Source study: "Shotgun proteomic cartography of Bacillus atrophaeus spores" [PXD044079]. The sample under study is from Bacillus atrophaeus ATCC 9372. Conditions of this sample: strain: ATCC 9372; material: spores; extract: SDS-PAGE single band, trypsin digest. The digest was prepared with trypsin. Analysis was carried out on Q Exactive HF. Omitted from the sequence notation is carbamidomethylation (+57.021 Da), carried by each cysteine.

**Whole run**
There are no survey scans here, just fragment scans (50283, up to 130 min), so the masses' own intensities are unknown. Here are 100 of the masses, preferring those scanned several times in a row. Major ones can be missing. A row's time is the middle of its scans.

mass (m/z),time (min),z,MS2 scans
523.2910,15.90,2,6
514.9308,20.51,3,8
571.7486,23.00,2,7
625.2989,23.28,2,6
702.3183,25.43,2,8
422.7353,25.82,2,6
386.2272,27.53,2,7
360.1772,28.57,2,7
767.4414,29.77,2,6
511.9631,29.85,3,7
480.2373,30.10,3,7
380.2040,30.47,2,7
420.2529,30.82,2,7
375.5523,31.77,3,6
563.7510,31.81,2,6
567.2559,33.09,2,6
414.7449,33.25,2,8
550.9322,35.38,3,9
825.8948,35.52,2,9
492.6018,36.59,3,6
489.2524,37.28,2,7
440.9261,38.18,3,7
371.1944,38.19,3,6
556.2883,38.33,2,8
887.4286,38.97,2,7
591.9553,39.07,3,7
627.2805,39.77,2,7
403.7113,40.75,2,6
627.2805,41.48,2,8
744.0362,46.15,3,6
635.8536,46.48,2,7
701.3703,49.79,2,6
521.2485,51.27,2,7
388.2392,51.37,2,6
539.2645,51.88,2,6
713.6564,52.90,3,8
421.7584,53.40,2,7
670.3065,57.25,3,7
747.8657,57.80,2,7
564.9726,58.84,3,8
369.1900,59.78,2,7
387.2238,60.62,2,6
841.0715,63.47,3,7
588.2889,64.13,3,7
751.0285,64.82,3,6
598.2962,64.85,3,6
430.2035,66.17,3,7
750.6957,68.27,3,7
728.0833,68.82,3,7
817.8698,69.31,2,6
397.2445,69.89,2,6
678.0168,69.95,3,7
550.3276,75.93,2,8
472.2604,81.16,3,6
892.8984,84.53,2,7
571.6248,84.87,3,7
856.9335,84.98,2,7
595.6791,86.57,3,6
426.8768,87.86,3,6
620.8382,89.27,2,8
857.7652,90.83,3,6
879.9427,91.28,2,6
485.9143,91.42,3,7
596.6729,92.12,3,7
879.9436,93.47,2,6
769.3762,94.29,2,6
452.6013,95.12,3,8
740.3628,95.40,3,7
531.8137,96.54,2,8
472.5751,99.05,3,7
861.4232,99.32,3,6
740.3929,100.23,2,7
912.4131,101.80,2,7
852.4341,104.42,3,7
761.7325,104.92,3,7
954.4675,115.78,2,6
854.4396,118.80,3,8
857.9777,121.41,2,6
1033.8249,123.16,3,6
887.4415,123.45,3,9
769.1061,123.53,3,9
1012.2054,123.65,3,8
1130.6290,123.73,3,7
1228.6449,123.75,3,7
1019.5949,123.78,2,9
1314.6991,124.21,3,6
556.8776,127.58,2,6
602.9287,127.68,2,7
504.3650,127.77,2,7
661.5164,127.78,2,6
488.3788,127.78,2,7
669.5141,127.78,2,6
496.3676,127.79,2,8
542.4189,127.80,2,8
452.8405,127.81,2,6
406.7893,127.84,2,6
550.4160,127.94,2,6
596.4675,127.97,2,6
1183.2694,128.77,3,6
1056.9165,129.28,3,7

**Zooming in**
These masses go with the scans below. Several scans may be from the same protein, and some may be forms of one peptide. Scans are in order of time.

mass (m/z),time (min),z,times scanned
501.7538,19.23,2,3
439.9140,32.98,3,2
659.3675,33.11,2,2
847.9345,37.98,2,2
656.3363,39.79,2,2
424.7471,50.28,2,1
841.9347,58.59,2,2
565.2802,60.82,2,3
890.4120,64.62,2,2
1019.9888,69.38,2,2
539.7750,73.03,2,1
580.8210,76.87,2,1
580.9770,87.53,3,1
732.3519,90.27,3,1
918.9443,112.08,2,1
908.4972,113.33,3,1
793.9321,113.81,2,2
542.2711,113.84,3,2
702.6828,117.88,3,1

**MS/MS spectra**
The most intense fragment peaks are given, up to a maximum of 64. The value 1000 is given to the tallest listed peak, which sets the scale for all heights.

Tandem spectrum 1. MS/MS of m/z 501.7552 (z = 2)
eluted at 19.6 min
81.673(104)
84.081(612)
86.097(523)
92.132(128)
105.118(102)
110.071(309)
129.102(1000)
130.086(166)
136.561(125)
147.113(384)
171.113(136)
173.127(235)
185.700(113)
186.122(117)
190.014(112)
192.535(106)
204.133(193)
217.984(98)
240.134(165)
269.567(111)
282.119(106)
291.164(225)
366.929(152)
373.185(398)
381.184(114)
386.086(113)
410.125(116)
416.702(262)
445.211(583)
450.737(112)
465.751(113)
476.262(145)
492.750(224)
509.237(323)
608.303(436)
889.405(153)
Best candidate: IGSHVSMSGK (confidence 99%)
From: Probable endonuclease 4 (nfo, A0ABM5LYV3)
Fragment annotation: 84.081 = imm. K-17 | 86.097 = imm. L/I | 110.071 = imm. H | 129.102 = y1-18 | 130.086 = y1-17 | 147.113 = y1 | 171.113 = b2 | 186.122 = y2-18 | 204.133 = y2 | 240.134 = b3-18 | 282.119 = GSH internal | 291.164 = y3 | 373.185 = y7^2 | 381.184 = GSHV internal | 416.702 = y8^2 | 445.211 = y9^2 | 476.262 = b5-18 | 492.750 = p-18^2 | 509.237 = y5 | 608.303 = y6 | 889.405 = y9

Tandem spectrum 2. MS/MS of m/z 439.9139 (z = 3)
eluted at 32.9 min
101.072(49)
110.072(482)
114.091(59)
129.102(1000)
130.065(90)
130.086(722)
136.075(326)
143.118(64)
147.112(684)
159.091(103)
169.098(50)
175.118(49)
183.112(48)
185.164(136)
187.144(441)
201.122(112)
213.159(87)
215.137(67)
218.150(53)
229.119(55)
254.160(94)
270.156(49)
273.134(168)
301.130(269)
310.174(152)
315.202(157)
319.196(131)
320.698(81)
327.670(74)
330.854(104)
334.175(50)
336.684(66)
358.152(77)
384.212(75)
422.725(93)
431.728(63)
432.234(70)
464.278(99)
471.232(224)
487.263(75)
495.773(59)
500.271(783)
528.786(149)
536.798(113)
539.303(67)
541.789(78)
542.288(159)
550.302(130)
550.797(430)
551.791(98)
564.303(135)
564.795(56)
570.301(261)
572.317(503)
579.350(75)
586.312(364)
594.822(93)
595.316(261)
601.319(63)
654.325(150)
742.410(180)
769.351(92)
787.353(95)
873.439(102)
Best candidate: VLDRRPFDTAK (confidence 99%)
From: Spore copper-dependent laccase (Outer coat) (BATR1942_00660, A0ABN3Z8T9)
Fragment annotation: 129.102 = y1-18 | 130.086 = y1-17 | 147.112 = y1 | 185.164 = a2 | 201.122 = y2-17 | 213.159 = b2 | 218.150 = y2 | 310.174 = b3-18 | 319.196 = y3 | 320.698 = b5^2 | 330.854 = y8^3 | 487.263 = y8-17^2 | 495.773 = y8^2 | 500.271 = b8^2 | 541.789 = b9-18^2 | 550.797 = b9^2 | 586.312 = b10^2 | 601.319 = y10-17^2
Likely also present: HYGIVYK, 2+, precursor 440.24. Ions: 301.130 = b2 | 358.152 = b3 | 471.232 = b4 | 570.301 = b5 | 579.350 = y5 | 742.410 = y6

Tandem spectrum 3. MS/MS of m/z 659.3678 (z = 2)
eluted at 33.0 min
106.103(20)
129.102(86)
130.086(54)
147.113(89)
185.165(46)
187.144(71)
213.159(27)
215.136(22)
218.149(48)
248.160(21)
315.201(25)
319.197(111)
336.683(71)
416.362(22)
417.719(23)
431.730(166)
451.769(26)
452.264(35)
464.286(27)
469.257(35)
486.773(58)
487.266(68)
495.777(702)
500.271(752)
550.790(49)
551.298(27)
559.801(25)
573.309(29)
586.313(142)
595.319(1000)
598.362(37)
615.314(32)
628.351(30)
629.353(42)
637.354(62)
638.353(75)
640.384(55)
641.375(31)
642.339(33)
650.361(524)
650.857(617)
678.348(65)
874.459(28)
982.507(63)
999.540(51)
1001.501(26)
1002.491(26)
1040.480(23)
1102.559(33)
The same neutral mass as scan 2, at another charge and at about the same time. Recurring here: that scan's b2, b8^2, b9^2, b10^2, y1, y2, y3 and y8^2.
Best candidate: VLDRRPFDTAK (confidence 99%)
From: Spore copper-dependent laccase (Outer coat) (BATR1942_00660, A0ABN3Z8T9)
Fragment annotation: 129.102 = y1-18 | 130.086 = y1-17 | 147.113 = y1 | 185.165 = a2 | 213.159 = b2 | 218.149 = y2 | 319.197 = y3 | 486.773 = y8-18^2 | 487.266 = y8-17^2 | 495.777 = y8^2 | 500.271 = b8^2 | 550.790 = b9^2 | 586.313 = b10^2 | 640.384 = b5 | 650.361 = p-18^2 | 650.857 = p-17^2 | 678.348 = y6 | 982.507 = b8-17 | 999.540 = b8

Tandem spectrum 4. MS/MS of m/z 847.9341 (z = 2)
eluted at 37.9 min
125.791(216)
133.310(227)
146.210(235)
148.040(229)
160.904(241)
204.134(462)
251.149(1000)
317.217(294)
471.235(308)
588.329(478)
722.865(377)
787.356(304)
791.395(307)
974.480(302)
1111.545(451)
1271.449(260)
Best candidate: LHYGIHGTNNPSSIGK (confidence 99%)
From: Murein transglycosylase (BATR1942_04790, A0ABM5LVQ9)
Fragment annotation: 204.134 = y2 | 251.149 = b2 | 317.217 = y3 | 471.235 = b4 | 588.329 = y6 | 722.865 = y14^2 | 791.395 = y15^2 | 974.480 = y10 | 1111.545 = y11

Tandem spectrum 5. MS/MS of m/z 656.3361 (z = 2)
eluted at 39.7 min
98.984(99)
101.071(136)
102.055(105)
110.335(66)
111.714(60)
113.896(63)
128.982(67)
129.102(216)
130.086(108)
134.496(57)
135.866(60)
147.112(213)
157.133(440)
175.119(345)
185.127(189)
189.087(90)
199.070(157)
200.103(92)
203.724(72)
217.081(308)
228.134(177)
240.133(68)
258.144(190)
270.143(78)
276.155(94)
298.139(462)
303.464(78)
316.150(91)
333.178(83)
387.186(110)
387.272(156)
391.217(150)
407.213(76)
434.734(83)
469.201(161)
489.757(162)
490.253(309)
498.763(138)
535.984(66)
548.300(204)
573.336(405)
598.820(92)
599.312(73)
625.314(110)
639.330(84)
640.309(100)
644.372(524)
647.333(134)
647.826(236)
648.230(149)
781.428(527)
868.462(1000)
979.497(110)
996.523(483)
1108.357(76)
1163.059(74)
Best candidate: DTVQSHAGEVIR (confidence 99%)
From: Spore copper-dependent laccase (Outer coat) (BATR1942_00660, A0ABN3Z8T9)
Fragment annotation: 101.071 = imm. Q | 102.055 = imm. E | 175.119 = y1 | 189.087 = a2 | 199.070 = b2-18 | 217.081 = b2 | 228.134 = VQ internal | 298.139 = b3-18 | 316.150 = b3 | 387.272 = y3 | 391.217 = y7^2 | 434.734 = y8^2 | 489.757 = y9-18^2 | 490.253 = y9-17^2 | 498.763 = y9^2 | 548.300 = y10^2 | 573.336 = y5 | 598.820 = y11^2 | 644.372 = y6 | 647.333 = p-18^2 | 647.826 = p-17^2 | 781.428 = y7 | 868.462 = y8 | 979.497 = y9-17 | 996.523 = y9

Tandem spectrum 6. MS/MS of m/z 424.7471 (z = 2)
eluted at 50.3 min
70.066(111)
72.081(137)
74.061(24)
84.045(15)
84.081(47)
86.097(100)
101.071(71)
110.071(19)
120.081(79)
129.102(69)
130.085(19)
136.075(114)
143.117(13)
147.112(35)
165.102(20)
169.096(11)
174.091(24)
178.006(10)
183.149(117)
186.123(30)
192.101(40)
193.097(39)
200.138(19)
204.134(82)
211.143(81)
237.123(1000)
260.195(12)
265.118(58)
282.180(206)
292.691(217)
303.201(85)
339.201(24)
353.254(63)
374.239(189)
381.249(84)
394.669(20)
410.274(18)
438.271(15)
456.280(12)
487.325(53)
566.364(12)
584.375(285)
Best candidate: TYPIAVGK (confidence 99%)
From: Murein transglycosylase (BATR1942_04790, A0ABM5LVQ9)
Fragment annotation: 70.066 = imm. P | 72.081 = imm. V | 74.061 = a1 | 84.081 = imm. K-17 | 86.097 = imm. L/I | 129.102 = y1-18 | 130.085 = y1-17 | 136.075 = imm. Y | 147.112 = y1 | 183.149 = PI-28 internal | 186.123 = y2-18 | 204.134 = y2 | 211.143 = PI internal | 237.123 = a2 | 265.118 = b2 | 282.180 = PIA internal | 292.691 = y6^2 | 303.201 = y3 | 374.239 = y4 | 381.249 = PIAV internal | 438.271 = PIAVG internal | 487.325 = y5 | 584.375 = y6

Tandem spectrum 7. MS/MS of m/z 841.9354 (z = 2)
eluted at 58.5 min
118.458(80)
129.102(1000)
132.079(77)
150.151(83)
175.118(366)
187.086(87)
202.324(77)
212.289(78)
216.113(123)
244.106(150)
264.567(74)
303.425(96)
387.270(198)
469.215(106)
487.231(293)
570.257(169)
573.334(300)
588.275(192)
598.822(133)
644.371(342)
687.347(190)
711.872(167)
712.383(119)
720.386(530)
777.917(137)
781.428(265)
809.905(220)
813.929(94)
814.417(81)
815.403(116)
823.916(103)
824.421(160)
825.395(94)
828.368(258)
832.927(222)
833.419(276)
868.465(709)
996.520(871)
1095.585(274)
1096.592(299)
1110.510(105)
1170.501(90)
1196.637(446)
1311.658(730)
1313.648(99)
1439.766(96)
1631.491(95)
Against scan 5, this peptide measures about 371.20 Da heavier. The peaks in common include that scan's y1, y3, y5, y6, y7, y8, y9 and y11^2. Moved by the same mass: that scan's b2 to 588.275 (b5 here), b3 to 687.347 (b6 here).
Best candidate: GWKDTVQSHAGEVIR (confidence 99%)
From: Spore copper-dependent laccase (Outer coat) (BATR1942_00660, A0ABN3Z8T9)
Fragment annotation: 175.118 = y1 | 216.113 = a2 | 244.106 = b2 | 387.270 = y3 | 469.215 = b4-18 | 487.231 = b4 | 573.334 = y5 | 588.275 = b5 | 598.822 = y11^2 | 644.371 = y6 | 687.347 = b6 | 711.872 = y13-17^2 | 720.386 = y13^2 | 781.428 = y7 | 815.403 = b7 | 832.927 = p-18^2 | 833.419 = p-17^2 | 868.465 = y8 | 996.520 = y9 | 1095.585 = y10 | 1096.592 = y10+i | 1196.637 = y11 | 1311.658 = y12 | 1439.766 = y13

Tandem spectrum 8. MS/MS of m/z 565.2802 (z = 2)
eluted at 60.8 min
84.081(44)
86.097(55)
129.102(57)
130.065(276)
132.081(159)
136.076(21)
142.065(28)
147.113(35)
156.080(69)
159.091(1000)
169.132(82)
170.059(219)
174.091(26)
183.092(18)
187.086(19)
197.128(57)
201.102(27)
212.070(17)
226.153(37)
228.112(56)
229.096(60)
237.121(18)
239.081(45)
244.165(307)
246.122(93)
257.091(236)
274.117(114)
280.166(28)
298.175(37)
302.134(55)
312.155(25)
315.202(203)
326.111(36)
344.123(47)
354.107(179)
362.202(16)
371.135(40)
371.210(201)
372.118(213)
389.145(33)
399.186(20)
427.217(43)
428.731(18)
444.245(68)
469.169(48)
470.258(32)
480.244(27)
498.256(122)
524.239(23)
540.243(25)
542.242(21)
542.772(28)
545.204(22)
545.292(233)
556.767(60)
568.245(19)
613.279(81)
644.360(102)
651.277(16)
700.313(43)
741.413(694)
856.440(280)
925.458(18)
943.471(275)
Best candidate: WSDPVTEAPK (confidence 99%)
From: Spore copper-dependent laccase (Outer coat) (BATR1942_00660, A0ABN3Z8T9)
Fragment annotation: 84.081 = imm. K-17 | 129.102 = y1-18 | 147.113 = y1 | 159.091 = imm. W | 169.132 = PV-28 internal | 197.128 = PV internal | 226.153 = y2-18 | 244.165 = y2 | 246.122 = a2 | 274.117 = b2 | 298.175 = y3-17 | 302.134 = TEA internal | 312.155 = DPV internal | 315.202 = y3 | 362.202 = y7-18^2 | 371.135 = b3-18 | 371.210 = y7^2 | 389.145 = b3 | 399.186 = SDPV internal | 427.217 = y4-17 | 444.245 = y4 | 498.256 = PVTEA internal | 545.292 = y5 | 556.767 = p-17^2 | 644.360 = y6 | 741.413 = y7 | 856.440 = y8 | 925.458 = y9-18 | 943.471 = y9

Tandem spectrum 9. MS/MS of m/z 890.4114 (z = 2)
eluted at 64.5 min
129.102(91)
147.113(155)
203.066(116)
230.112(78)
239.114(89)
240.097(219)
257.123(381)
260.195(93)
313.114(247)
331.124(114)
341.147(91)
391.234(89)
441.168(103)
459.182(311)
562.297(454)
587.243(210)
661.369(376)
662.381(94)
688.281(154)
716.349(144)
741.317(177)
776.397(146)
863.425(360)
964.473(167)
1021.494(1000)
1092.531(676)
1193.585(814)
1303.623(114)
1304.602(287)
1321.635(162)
Best candidate: DSQQQTAGTSDVGNMIK (confidence 99%)
From: YhcM (BATR1942_02170, A0ABM5LU36)
Fragment annotation: 129.102 = y1-18 | 147.113 = y1 | 203.066 = b2 | 230.112 = QT internal | 257.123 = QQ internal | 260.195 = y2 | 313.114 = b3-18 | 331.124 = b3 | 391.234 = y3 | 441.168 = b4-18 | 459.182 = b4 | 562.297 = y5 | 587.243 = b5 | 661.369 = y6 | 688.281 = b6 | 716.349 = y14-18^2 | 741.317 = b7-18 | 776.397 = y7 | 863.425 = y8 | 964.473 = y9 | 1021.494 = y10 | 1092.531 = y11 | 1193.585 = y12 | 1303.623 = y13-18 | 1304.602 = y13-17 | 1321.635 = y13

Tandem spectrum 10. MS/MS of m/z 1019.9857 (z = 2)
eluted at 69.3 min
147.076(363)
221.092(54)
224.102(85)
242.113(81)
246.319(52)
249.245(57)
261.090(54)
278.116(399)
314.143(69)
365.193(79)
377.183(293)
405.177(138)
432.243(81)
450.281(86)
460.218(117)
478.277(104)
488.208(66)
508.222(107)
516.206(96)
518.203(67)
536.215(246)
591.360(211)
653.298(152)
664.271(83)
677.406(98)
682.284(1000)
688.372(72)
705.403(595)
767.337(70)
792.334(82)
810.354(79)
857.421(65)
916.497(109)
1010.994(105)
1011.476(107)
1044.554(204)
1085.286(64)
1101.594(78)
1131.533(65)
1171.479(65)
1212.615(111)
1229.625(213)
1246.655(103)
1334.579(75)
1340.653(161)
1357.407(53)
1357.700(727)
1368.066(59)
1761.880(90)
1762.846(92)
Best candidate: ILNHLNPNQGQQPSGYMQ (confidence 90%)
From: Spore coat protein (BATR1942_14355, A0ABM5M180)
Fragment annotation: 147.076 = y1 | 221.092 = GY internal | 224.102 = PSG-18 internal | 242.113 = PSG internal | 261.090 = y2-17 | 278.116 = y2 | 314.143 = QGQ internal | 365.193 = LNH internal | 405.177 = PSGY internal | 450.281 = a4 | 478.277 = b4 | 536.215 = PSGYM internal | 591.360 = b5 | 653.298 = PNQGQQ internal | 664.271 = y6-18 | 677.406 = a6 | 682.284 = y6 | 688.372 = b6-17 | 705.403 = b6 | 792.334 = y7-18 | 916.497 = b8 | 1010.994 = p-18^2 | 1011.476 = p-17^2 | 1044.554 = b9 | 1212.615 = b11-17 | 1229.625 = b11 | 1334.579 = y12 | 1357.700 = b12 | 1761.880 = b16

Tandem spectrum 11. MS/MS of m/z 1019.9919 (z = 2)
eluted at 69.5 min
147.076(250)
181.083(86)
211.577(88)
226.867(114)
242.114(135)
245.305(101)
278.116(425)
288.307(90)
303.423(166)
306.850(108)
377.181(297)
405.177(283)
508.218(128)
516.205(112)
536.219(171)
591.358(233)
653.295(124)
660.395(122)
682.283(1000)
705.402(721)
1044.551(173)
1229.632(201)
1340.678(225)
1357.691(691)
The same precursor as scan 10 and at about the same time. Shared peaks include that scan's b5, b6, b9, b11, b12, y1, y2 and y6.
Best candidate: ILNHLNPNQGQQPSGYMQ (confidence 90%)
From: Spore coat protein (BATR1942_14355, A0ABM5M180)
Fragment annotation: 147.076 = y1 | 242.114 = PSG internal | 278.116 = y2 | 405.177 = PSGY internal | 591.358 = b5 | 653.295 = PNQGQQ internal | 682.283 = y6 | 705.402 = b6 | 1044.551 = b9 | 1229.632 = b11 | 1357.691 = b12

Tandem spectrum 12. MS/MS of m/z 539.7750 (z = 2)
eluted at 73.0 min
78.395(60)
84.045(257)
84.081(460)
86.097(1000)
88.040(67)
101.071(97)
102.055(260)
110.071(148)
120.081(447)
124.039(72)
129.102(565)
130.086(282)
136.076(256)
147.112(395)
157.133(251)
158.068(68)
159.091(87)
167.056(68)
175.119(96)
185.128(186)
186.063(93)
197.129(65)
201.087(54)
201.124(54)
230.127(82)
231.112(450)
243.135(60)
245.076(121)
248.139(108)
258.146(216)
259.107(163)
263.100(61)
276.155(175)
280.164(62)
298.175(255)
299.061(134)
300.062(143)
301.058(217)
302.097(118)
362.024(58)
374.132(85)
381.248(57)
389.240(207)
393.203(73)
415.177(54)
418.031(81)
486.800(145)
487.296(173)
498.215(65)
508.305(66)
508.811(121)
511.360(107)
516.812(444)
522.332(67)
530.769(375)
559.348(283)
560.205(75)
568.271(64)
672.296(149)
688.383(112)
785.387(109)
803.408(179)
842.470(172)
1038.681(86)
Best candidate: QFDEGLLEK (confidence 99%)
From: Probable endonuclease 4 (nfo, A0ABM5LYV3)
Fragment annotation: 84.045 = imm. E-18 | 84.081 = imm. K-17 | 86.097 = imm. L/I | 88.040 = imm. D | 101.071 = a1 | 102.055 = imm. E | 120.081 = imm. F | 129.102 = y1-18 | 130.086 = y1-17 | 147.112 = y1 | 243.135 = LE internal | 245.076 = DE internal | 248.139 = a2 | 258.146 = y2-18 | 259.107 = b2-17 | 276.155 = y2 | 302.097 = DEG internal | 374.132 = b3-17 | 389.240 = y3 | 393.203 = y7-18^2 | 530.769 = p-18^2 | 559.348 = y5 | 560.205 = b5-17 | 672.296 = b6-18 | 688.383 = y6 | 785.387 = b7-18 | 803.408 = b7

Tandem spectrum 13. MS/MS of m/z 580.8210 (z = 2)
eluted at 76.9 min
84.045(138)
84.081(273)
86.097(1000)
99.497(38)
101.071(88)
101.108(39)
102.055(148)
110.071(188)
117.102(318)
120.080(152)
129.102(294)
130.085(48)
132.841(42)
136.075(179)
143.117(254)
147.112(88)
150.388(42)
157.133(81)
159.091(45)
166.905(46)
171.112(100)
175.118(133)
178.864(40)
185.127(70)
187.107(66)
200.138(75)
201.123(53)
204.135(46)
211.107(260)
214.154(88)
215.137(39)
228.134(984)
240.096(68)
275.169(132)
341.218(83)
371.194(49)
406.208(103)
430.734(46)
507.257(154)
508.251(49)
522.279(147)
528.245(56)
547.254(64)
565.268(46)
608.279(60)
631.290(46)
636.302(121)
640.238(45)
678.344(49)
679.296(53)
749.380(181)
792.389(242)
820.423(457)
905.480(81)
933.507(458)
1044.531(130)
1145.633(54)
Best candidate: VQIALETMAGK (confidence 99%)
From: Probable endonuclease 4 (nfo, A0ABM5LYV3)
Fragment annotation: 84.045 = imm. E-18 | 84.081 = imm. K-17 | 86.097 = imm. L/I | 101.071 = imm. Q | 101.108 = imm. K | 102.055 = imm. E | 129.102 = y1-18 | 130.085 = y1-17 | 147.112 = y1 | 157.133 = IA-28 internal | 185.127 = IA internal | 187.107 = y2-17 | 200.138 = a2 | 204.135 = y2 | 211.107 = b2-17 | 228.134 = b2 | 275.169 = y3 | 341.218 = b3 | 406.208 = y4 | 507.257 = y5 | 522.279 = y10-18^2 | 636.302 = y6 | 749.380 = y7 | 820.423 = y8 | 933.507 = y9 | 1044.531 = y10-17

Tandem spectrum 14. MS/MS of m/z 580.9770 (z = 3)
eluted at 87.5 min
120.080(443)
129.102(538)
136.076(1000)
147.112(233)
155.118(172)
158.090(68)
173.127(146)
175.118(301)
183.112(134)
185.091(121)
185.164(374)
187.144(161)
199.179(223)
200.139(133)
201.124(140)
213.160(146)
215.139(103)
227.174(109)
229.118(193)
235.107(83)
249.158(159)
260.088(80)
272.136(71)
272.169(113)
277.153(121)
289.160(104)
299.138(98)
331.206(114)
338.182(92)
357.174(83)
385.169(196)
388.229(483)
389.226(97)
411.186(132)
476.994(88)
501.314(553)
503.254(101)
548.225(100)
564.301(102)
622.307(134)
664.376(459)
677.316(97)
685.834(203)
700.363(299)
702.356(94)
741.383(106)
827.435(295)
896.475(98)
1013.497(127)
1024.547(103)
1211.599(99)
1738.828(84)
Best candidate: ILTTTPTGEYYIVNR (confidence 99%)
From: Murein transglycosylase (BATR1942_04790, A0ABM5LVQ9)
Fragment annotation: 136.076 = imm. Y | 158.090 = y1-17 | 175.118 = y1 | 185.164 = IV-28 internal | 187.144 = LT-28 internal | 199.179 = a2 | 213.160 = IV internal | 215.139 = LT internal | 227.174 = b2 | 249.158 = YI-28 internal | 272.136 = y2-17 | 277.153 = YI internal | 289.160 = y2 | 357.174 = TPTG internal | 385.169 = PTGE internal | 388.229 = y3 | 501.314 = y4 | 664.376 = y5 | 827.435 = y6 | 896.475 = b9-18 | 1013.497 = y8 | 1211.599 = y10

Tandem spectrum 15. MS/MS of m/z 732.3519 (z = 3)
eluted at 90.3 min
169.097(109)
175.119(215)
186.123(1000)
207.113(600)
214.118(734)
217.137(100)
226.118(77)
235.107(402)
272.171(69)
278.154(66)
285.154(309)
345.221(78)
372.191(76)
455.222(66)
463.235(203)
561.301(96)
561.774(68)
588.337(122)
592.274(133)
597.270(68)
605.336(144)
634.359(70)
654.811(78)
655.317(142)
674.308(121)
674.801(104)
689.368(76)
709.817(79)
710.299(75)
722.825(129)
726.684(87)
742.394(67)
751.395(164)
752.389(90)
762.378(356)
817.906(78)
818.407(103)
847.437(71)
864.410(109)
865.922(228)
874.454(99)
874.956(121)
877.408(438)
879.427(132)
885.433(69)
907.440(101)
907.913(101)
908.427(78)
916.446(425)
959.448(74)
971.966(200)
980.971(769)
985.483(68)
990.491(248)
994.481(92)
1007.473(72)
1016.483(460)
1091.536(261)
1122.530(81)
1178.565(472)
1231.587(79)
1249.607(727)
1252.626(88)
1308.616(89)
Best candidate: no peptide assigned

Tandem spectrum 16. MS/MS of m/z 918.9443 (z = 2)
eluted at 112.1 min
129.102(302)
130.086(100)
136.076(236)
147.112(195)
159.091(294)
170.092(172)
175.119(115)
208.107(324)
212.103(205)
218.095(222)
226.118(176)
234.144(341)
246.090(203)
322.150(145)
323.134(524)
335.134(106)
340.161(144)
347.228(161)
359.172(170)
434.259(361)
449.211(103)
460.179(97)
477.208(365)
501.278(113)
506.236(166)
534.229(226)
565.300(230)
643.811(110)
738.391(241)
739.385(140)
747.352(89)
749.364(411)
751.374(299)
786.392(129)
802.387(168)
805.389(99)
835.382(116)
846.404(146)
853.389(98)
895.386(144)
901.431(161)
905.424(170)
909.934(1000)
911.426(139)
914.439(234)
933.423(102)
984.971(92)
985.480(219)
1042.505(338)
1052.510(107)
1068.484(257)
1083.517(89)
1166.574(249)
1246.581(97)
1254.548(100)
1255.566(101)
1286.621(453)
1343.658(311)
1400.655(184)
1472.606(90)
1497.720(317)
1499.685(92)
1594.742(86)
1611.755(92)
Best candidate: QPNPGGPFGAYWMSLSK (confidence 99%)
From: Murein transglycosylase (BATR1942_04790, A0ABM5LVQ9)
Fragment annotation: 129.102 = y1-18 | 130.086 = y1-17 | 136.076 = imm. Y | 147.112 = y1 | 159.091 = imm. W | 208.107 = b2-18 | 212.103 = PN internal | 226.118 = b2 | 234.144 = y2 | 322.150 = b3-18 | 323.134 = b3-17 | 340.161 = b3 | 347.228 = y3 | 359.172 = GGPF internal | 434.259 = y4 | 477.208 = b5-17 | 534.229 = b6-17 | 565.300 = y5 | 643.811 = y11^2 | 749.364 = y14^2 | 751.374 = y6 | 835.382 = b9-17 | 846.404 = y16-17^2 | 905.424 = b10-18 | 909.934 = p-18^2 | 914.439 = y7 | 985.480 = y8 | 1042.505 = y9 | 1068.484 = b11-18 | 1286.621 = y11 | 1343.658 = y12 | 1400.655 = y13 | 1497.720 = y14 | 1594.742 = y15-17 | 1611.755 = y15

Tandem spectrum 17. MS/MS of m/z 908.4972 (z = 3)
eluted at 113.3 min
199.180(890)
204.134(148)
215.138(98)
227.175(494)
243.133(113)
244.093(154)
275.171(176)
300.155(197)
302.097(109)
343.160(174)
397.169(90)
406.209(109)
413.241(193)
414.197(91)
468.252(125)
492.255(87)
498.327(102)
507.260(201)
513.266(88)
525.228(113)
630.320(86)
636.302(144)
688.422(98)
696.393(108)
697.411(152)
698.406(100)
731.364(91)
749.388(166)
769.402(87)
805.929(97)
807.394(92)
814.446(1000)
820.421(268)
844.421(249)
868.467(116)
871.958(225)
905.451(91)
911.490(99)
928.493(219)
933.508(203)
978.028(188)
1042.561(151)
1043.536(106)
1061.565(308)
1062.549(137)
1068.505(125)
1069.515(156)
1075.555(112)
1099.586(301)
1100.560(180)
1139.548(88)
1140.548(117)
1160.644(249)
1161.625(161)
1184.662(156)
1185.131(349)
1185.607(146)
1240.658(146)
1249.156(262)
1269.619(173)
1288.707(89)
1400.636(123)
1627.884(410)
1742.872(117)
Relative to scan 13, the neutral mass is about 1562.84 Da heavier. Recurring here: that scan's y2, y3, y4, y5, y6, y7, y8 and y9.
Best candidate: IIEGLNEVIDPNQKVQIALETMAGK (confidence 99%)
From: Probable endonuclease 4 (nfo, A0ABM5LYV3)
Fragment annotation: 199.180 = a2 | 204.134 = y2 | 215.138 = IE-28 internal | 227.175 = b2 | 243.133 = IE internal | 244.093 = NE internal | 275.171 = y3 | 300.155 = IEG internal | 343.160 = NEV internal | 406.209 = y4 | 413.241 = b4 | 414.197 = EGLN internal | 507.260 = y5 | 636.302 = y6 | 731.364 = y7-18 | 749.388 = y7 | 769.402 = b7 | 805.929 = y15-17^2 | 814.446 = y15^2 | 820.421 = y8 | 868.467 = b8 | 871.958 = y16^2 | 928.493 = y17^2 | 933.508 = y9 | 978.028 = y18^2 | 1042.561 = y19^2 | 1043.536 = y10-18 | 1061.565 = y10 | 1099.586 = y20^2 | 1160.644 = y11 | 1240.658 = y23-17^2 | 1249.156 = y23^2 | 1288.707 = y12 | 1627.884 = y15

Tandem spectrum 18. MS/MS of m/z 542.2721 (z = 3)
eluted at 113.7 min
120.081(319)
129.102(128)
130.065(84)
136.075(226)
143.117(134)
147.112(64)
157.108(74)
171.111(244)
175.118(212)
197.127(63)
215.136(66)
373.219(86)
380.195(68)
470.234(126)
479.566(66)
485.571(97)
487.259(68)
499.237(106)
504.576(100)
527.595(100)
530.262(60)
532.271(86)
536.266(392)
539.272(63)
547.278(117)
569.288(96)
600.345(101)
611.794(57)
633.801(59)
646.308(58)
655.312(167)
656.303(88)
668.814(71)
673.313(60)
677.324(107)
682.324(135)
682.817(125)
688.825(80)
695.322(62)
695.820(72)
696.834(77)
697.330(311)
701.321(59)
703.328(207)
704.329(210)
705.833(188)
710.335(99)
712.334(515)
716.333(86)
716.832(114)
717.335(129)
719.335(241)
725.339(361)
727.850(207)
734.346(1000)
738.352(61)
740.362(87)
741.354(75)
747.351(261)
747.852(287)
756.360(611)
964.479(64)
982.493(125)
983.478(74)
Best candidate: LGTSEIWSIINPTR with a calcium ion in place of two protons (+37.947 Da); the site is not settled (confidence 90%)
From: Spore copper-dependent laccase (Outer coat) (BATR1942_00660, A0ABN3Z8T9)
Fragment annotation: 143.117 = a2 | 157.108 = y1-18 | 171.111 = b2 | 175.118 = y1 | 373.219 = y3 | 470.234 = y4-17 | 485.571 = y12^3 | 487.259 = y4 | 504.576 = y13^3 | 536.266 = p-18^3 | 600.345 = y5 | 633.801 = y10^2 | 668.814 = y11-17^2 | 677.324 = y11^2 | 719.335 = y12-17^2 | 727.850 = y12^2 | 747.351 = y13-18^2 | 747.852 = y13-17^2 | 756.360 = y13^2

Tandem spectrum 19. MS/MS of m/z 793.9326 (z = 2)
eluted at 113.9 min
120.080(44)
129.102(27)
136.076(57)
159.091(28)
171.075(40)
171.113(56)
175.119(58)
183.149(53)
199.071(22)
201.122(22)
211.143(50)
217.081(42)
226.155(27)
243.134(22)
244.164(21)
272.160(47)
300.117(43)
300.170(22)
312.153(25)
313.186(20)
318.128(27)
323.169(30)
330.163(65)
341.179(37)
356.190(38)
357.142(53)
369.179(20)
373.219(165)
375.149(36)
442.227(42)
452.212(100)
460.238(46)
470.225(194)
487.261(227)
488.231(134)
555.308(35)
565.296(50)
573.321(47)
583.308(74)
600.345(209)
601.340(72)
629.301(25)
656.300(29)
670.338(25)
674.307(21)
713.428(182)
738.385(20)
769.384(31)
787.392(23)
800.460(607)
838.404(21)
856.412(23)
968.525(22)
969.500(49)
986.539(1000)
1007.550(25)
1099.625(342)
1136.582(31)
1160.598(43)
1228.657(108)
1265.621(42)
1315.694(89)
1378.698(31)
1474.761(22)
Against scan 18, the neutral mass is about 37.94 Da lighter. Shared peaks include that scan's b2, y1, y3, y4 and y5.
Best candidate: LGTSEIWSIINPTR (confidence 99%)
From: Spore copper-dependent laccase (Outer coat) (BATR1942_00660, A0ABN3Z8T9)
Fragment annotation: 159.091 = imm. W | 171.113 = b2 | 175.119 = y1 | 199.071 = SE-18 internal | 201.122 = SI internal | 217.081 = SE internal | 243.134 = EI internal | 244.164 = a3 | 272.160 = b3 | 300.117 = TSE-18 internal | 300.170 = IW internal | 312.153 = SEI-18 internal | 318.128 = TSE internal | 330.163 = SEI internal | 341.179 = b4-18 | 356.190 = y3-17 | 373.219 = y3 | 375.149 = GTSE internal | 460.238 = a5 | 470.225 = b5-18 | 487.261 = y4 | 488.231 = b5 | 583.308 = b6-18 | 600.345 = y5 | 713.428 = y6 | 769.384 = b7-18 | 787.392 = b7 | 800.460 = y7 | 856.412 = b8-18 | 968.525 = y8-18 | 969.500 = b9-18 | 986.539 = y8 | 1099.625 = y9 | 1228.657 = y10 | 1315.694 = y11

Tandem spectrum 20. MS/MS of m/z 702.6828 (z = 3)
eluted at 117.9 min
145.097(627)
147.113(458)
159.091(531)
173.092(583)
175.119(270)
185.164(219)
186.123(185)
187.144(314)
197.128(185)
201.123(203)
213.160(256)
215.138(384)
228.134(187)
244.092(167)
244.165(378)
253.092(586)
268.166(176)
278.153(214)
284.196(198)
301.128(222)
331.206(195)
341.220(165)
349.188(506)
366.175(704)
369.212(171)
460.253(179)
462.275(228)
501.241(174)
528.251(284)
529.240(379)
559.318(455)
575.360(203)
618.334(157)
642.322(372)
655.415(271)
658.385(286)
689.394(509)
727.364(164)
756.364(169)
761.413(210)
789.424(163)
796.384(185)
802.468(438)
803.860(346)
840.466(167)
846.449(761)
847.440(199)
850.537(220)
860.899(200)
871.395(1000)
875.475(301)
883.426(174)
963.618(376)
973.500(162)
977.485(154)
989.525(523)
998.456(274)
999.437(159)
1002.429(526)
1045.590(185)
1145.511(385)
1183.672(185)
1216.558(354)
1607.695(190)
Best candidate: DHLYLNDMLNWNLIAMK picked at isotope +2 (confidence 99%)
From: Spore coat protein (BATR1942_14355, A0ABM5M180)
Fragment annotation: 147.113 = y1 | 159.091 = imm. W | 253.092 = b2 | 278.153 = y2 | 341.220 = NLI internal | 349.188 = y3 | 366.175 = b3 | 462.275 = y4 | 501.241 = a4 | 528.251 = LNWN internal | 529.240 = b4 | 575.360 = y5 | 642.322 = b5 | 689.394 = y6 | 756.364 = b6 | 871.395 = b7 | 875.475 = y7 | 989.525 = y8 | 1002.429 = b8

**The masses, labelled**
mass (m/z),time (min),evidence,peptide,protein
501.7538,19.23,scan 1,IGSHVSMSGK,nfo
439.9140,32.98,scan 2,VLDRRPFDTAK,Spore copper-dependent laccase (Outer coat) (A0ABN3Z8T9)
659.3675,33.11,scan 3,VLDRRPFDTAK,Spore copper-dependent laccase (Outer coat) (A0ABN3Z8T9)
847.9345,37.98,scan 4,LHYGIHGTNNPSSIGK,Murein transglycosylase (A0ABM5LVQ9)
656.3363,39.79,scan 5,DTVQSHAGEVIR,Spore copper-dependent laccase (Outer coat) (A0ABN3Z8T9)
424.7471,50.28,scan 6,TYPIAVGK,Murein transglycosylase (A0ABM5LVQ9)
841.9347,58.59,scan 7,GWKDTVQSHAGEVIR,Spore copper-dependent laccase (Outer coat) (A0ABN3Z8T9)
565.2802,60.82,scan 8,WSDPVTEAPK,Spore copper-dependent laccase (Outer coat) (A0ABN3Z8T9)
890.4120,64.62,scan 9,DSQQQTAGTSDVGNMIK,YhcM (A0ABM5LU36)
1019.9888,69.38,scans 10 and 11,ILNHLNPNQGQQPSGYMQ,Spore coat protein (A0ABM5M180)
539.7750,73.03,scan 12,QFDEGLLEK,nfo
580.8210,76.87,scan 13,VQIALETMAGK,nfo
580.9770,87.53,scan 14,ILTTTPTGEYYIVNR,Murein transglycosylase (A0ABM5LVQ9)
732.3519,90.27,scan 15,unknown,-
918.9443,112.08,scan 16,QPNPGGPFGAYWMSLSK,Murein transglycosylase (A0ABM5LVQ9)
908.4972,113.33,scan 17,IIEGLNEVIDPNQKVQIALETMAGK,nfo
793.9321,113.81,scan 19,LGTSEIWSIINPTR,Spore copper-dependent laccase (Outer coat) (A0ABN3Z8T9)
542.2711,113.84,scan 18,LGTSEIWSIINPTR with a calcium ion in place of two protons (+37.947 Da); the site is not settled,Spore copper-dependent laccase (Outer coat) (A0ABN3Z8T9)
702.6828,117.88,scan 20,DHLYLNDMLNWNLIAMK picked at isotope +2,Spore coat protein (A0ABM5M180)

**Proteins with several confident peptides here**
- Scans 1, 12, 13 and 17: 4 peptides of Probable endonuclease 4 (nfo, A0ABM5LYV3). These scans cover residues 4-13, 126-150 and 285-293 of its 297 residues.
- Scans 2, 3, 5, 7, 8, 18 and 19: 5 peptides of Spore copper-dependent laccase (Outer coat) (BATR1942_00660, A0ABN3Z8T9). These scans cover residues 393-416, 430-440 and 462-476 of its 513 residues.
- Scans 4, 6, 14 and 16: 4 peptides of Murein transglycosylase (BATR1942_04790, A0ABM5LVQ9). These scans cover residues 82-137 of its 168 residues.
- Scans 10, 11 and 20: 2 peptides of Spore coat protein (BATR1942_14355, A0ABM5M180). These scans cover residues 20-36 and 68-85 of its 85 residues.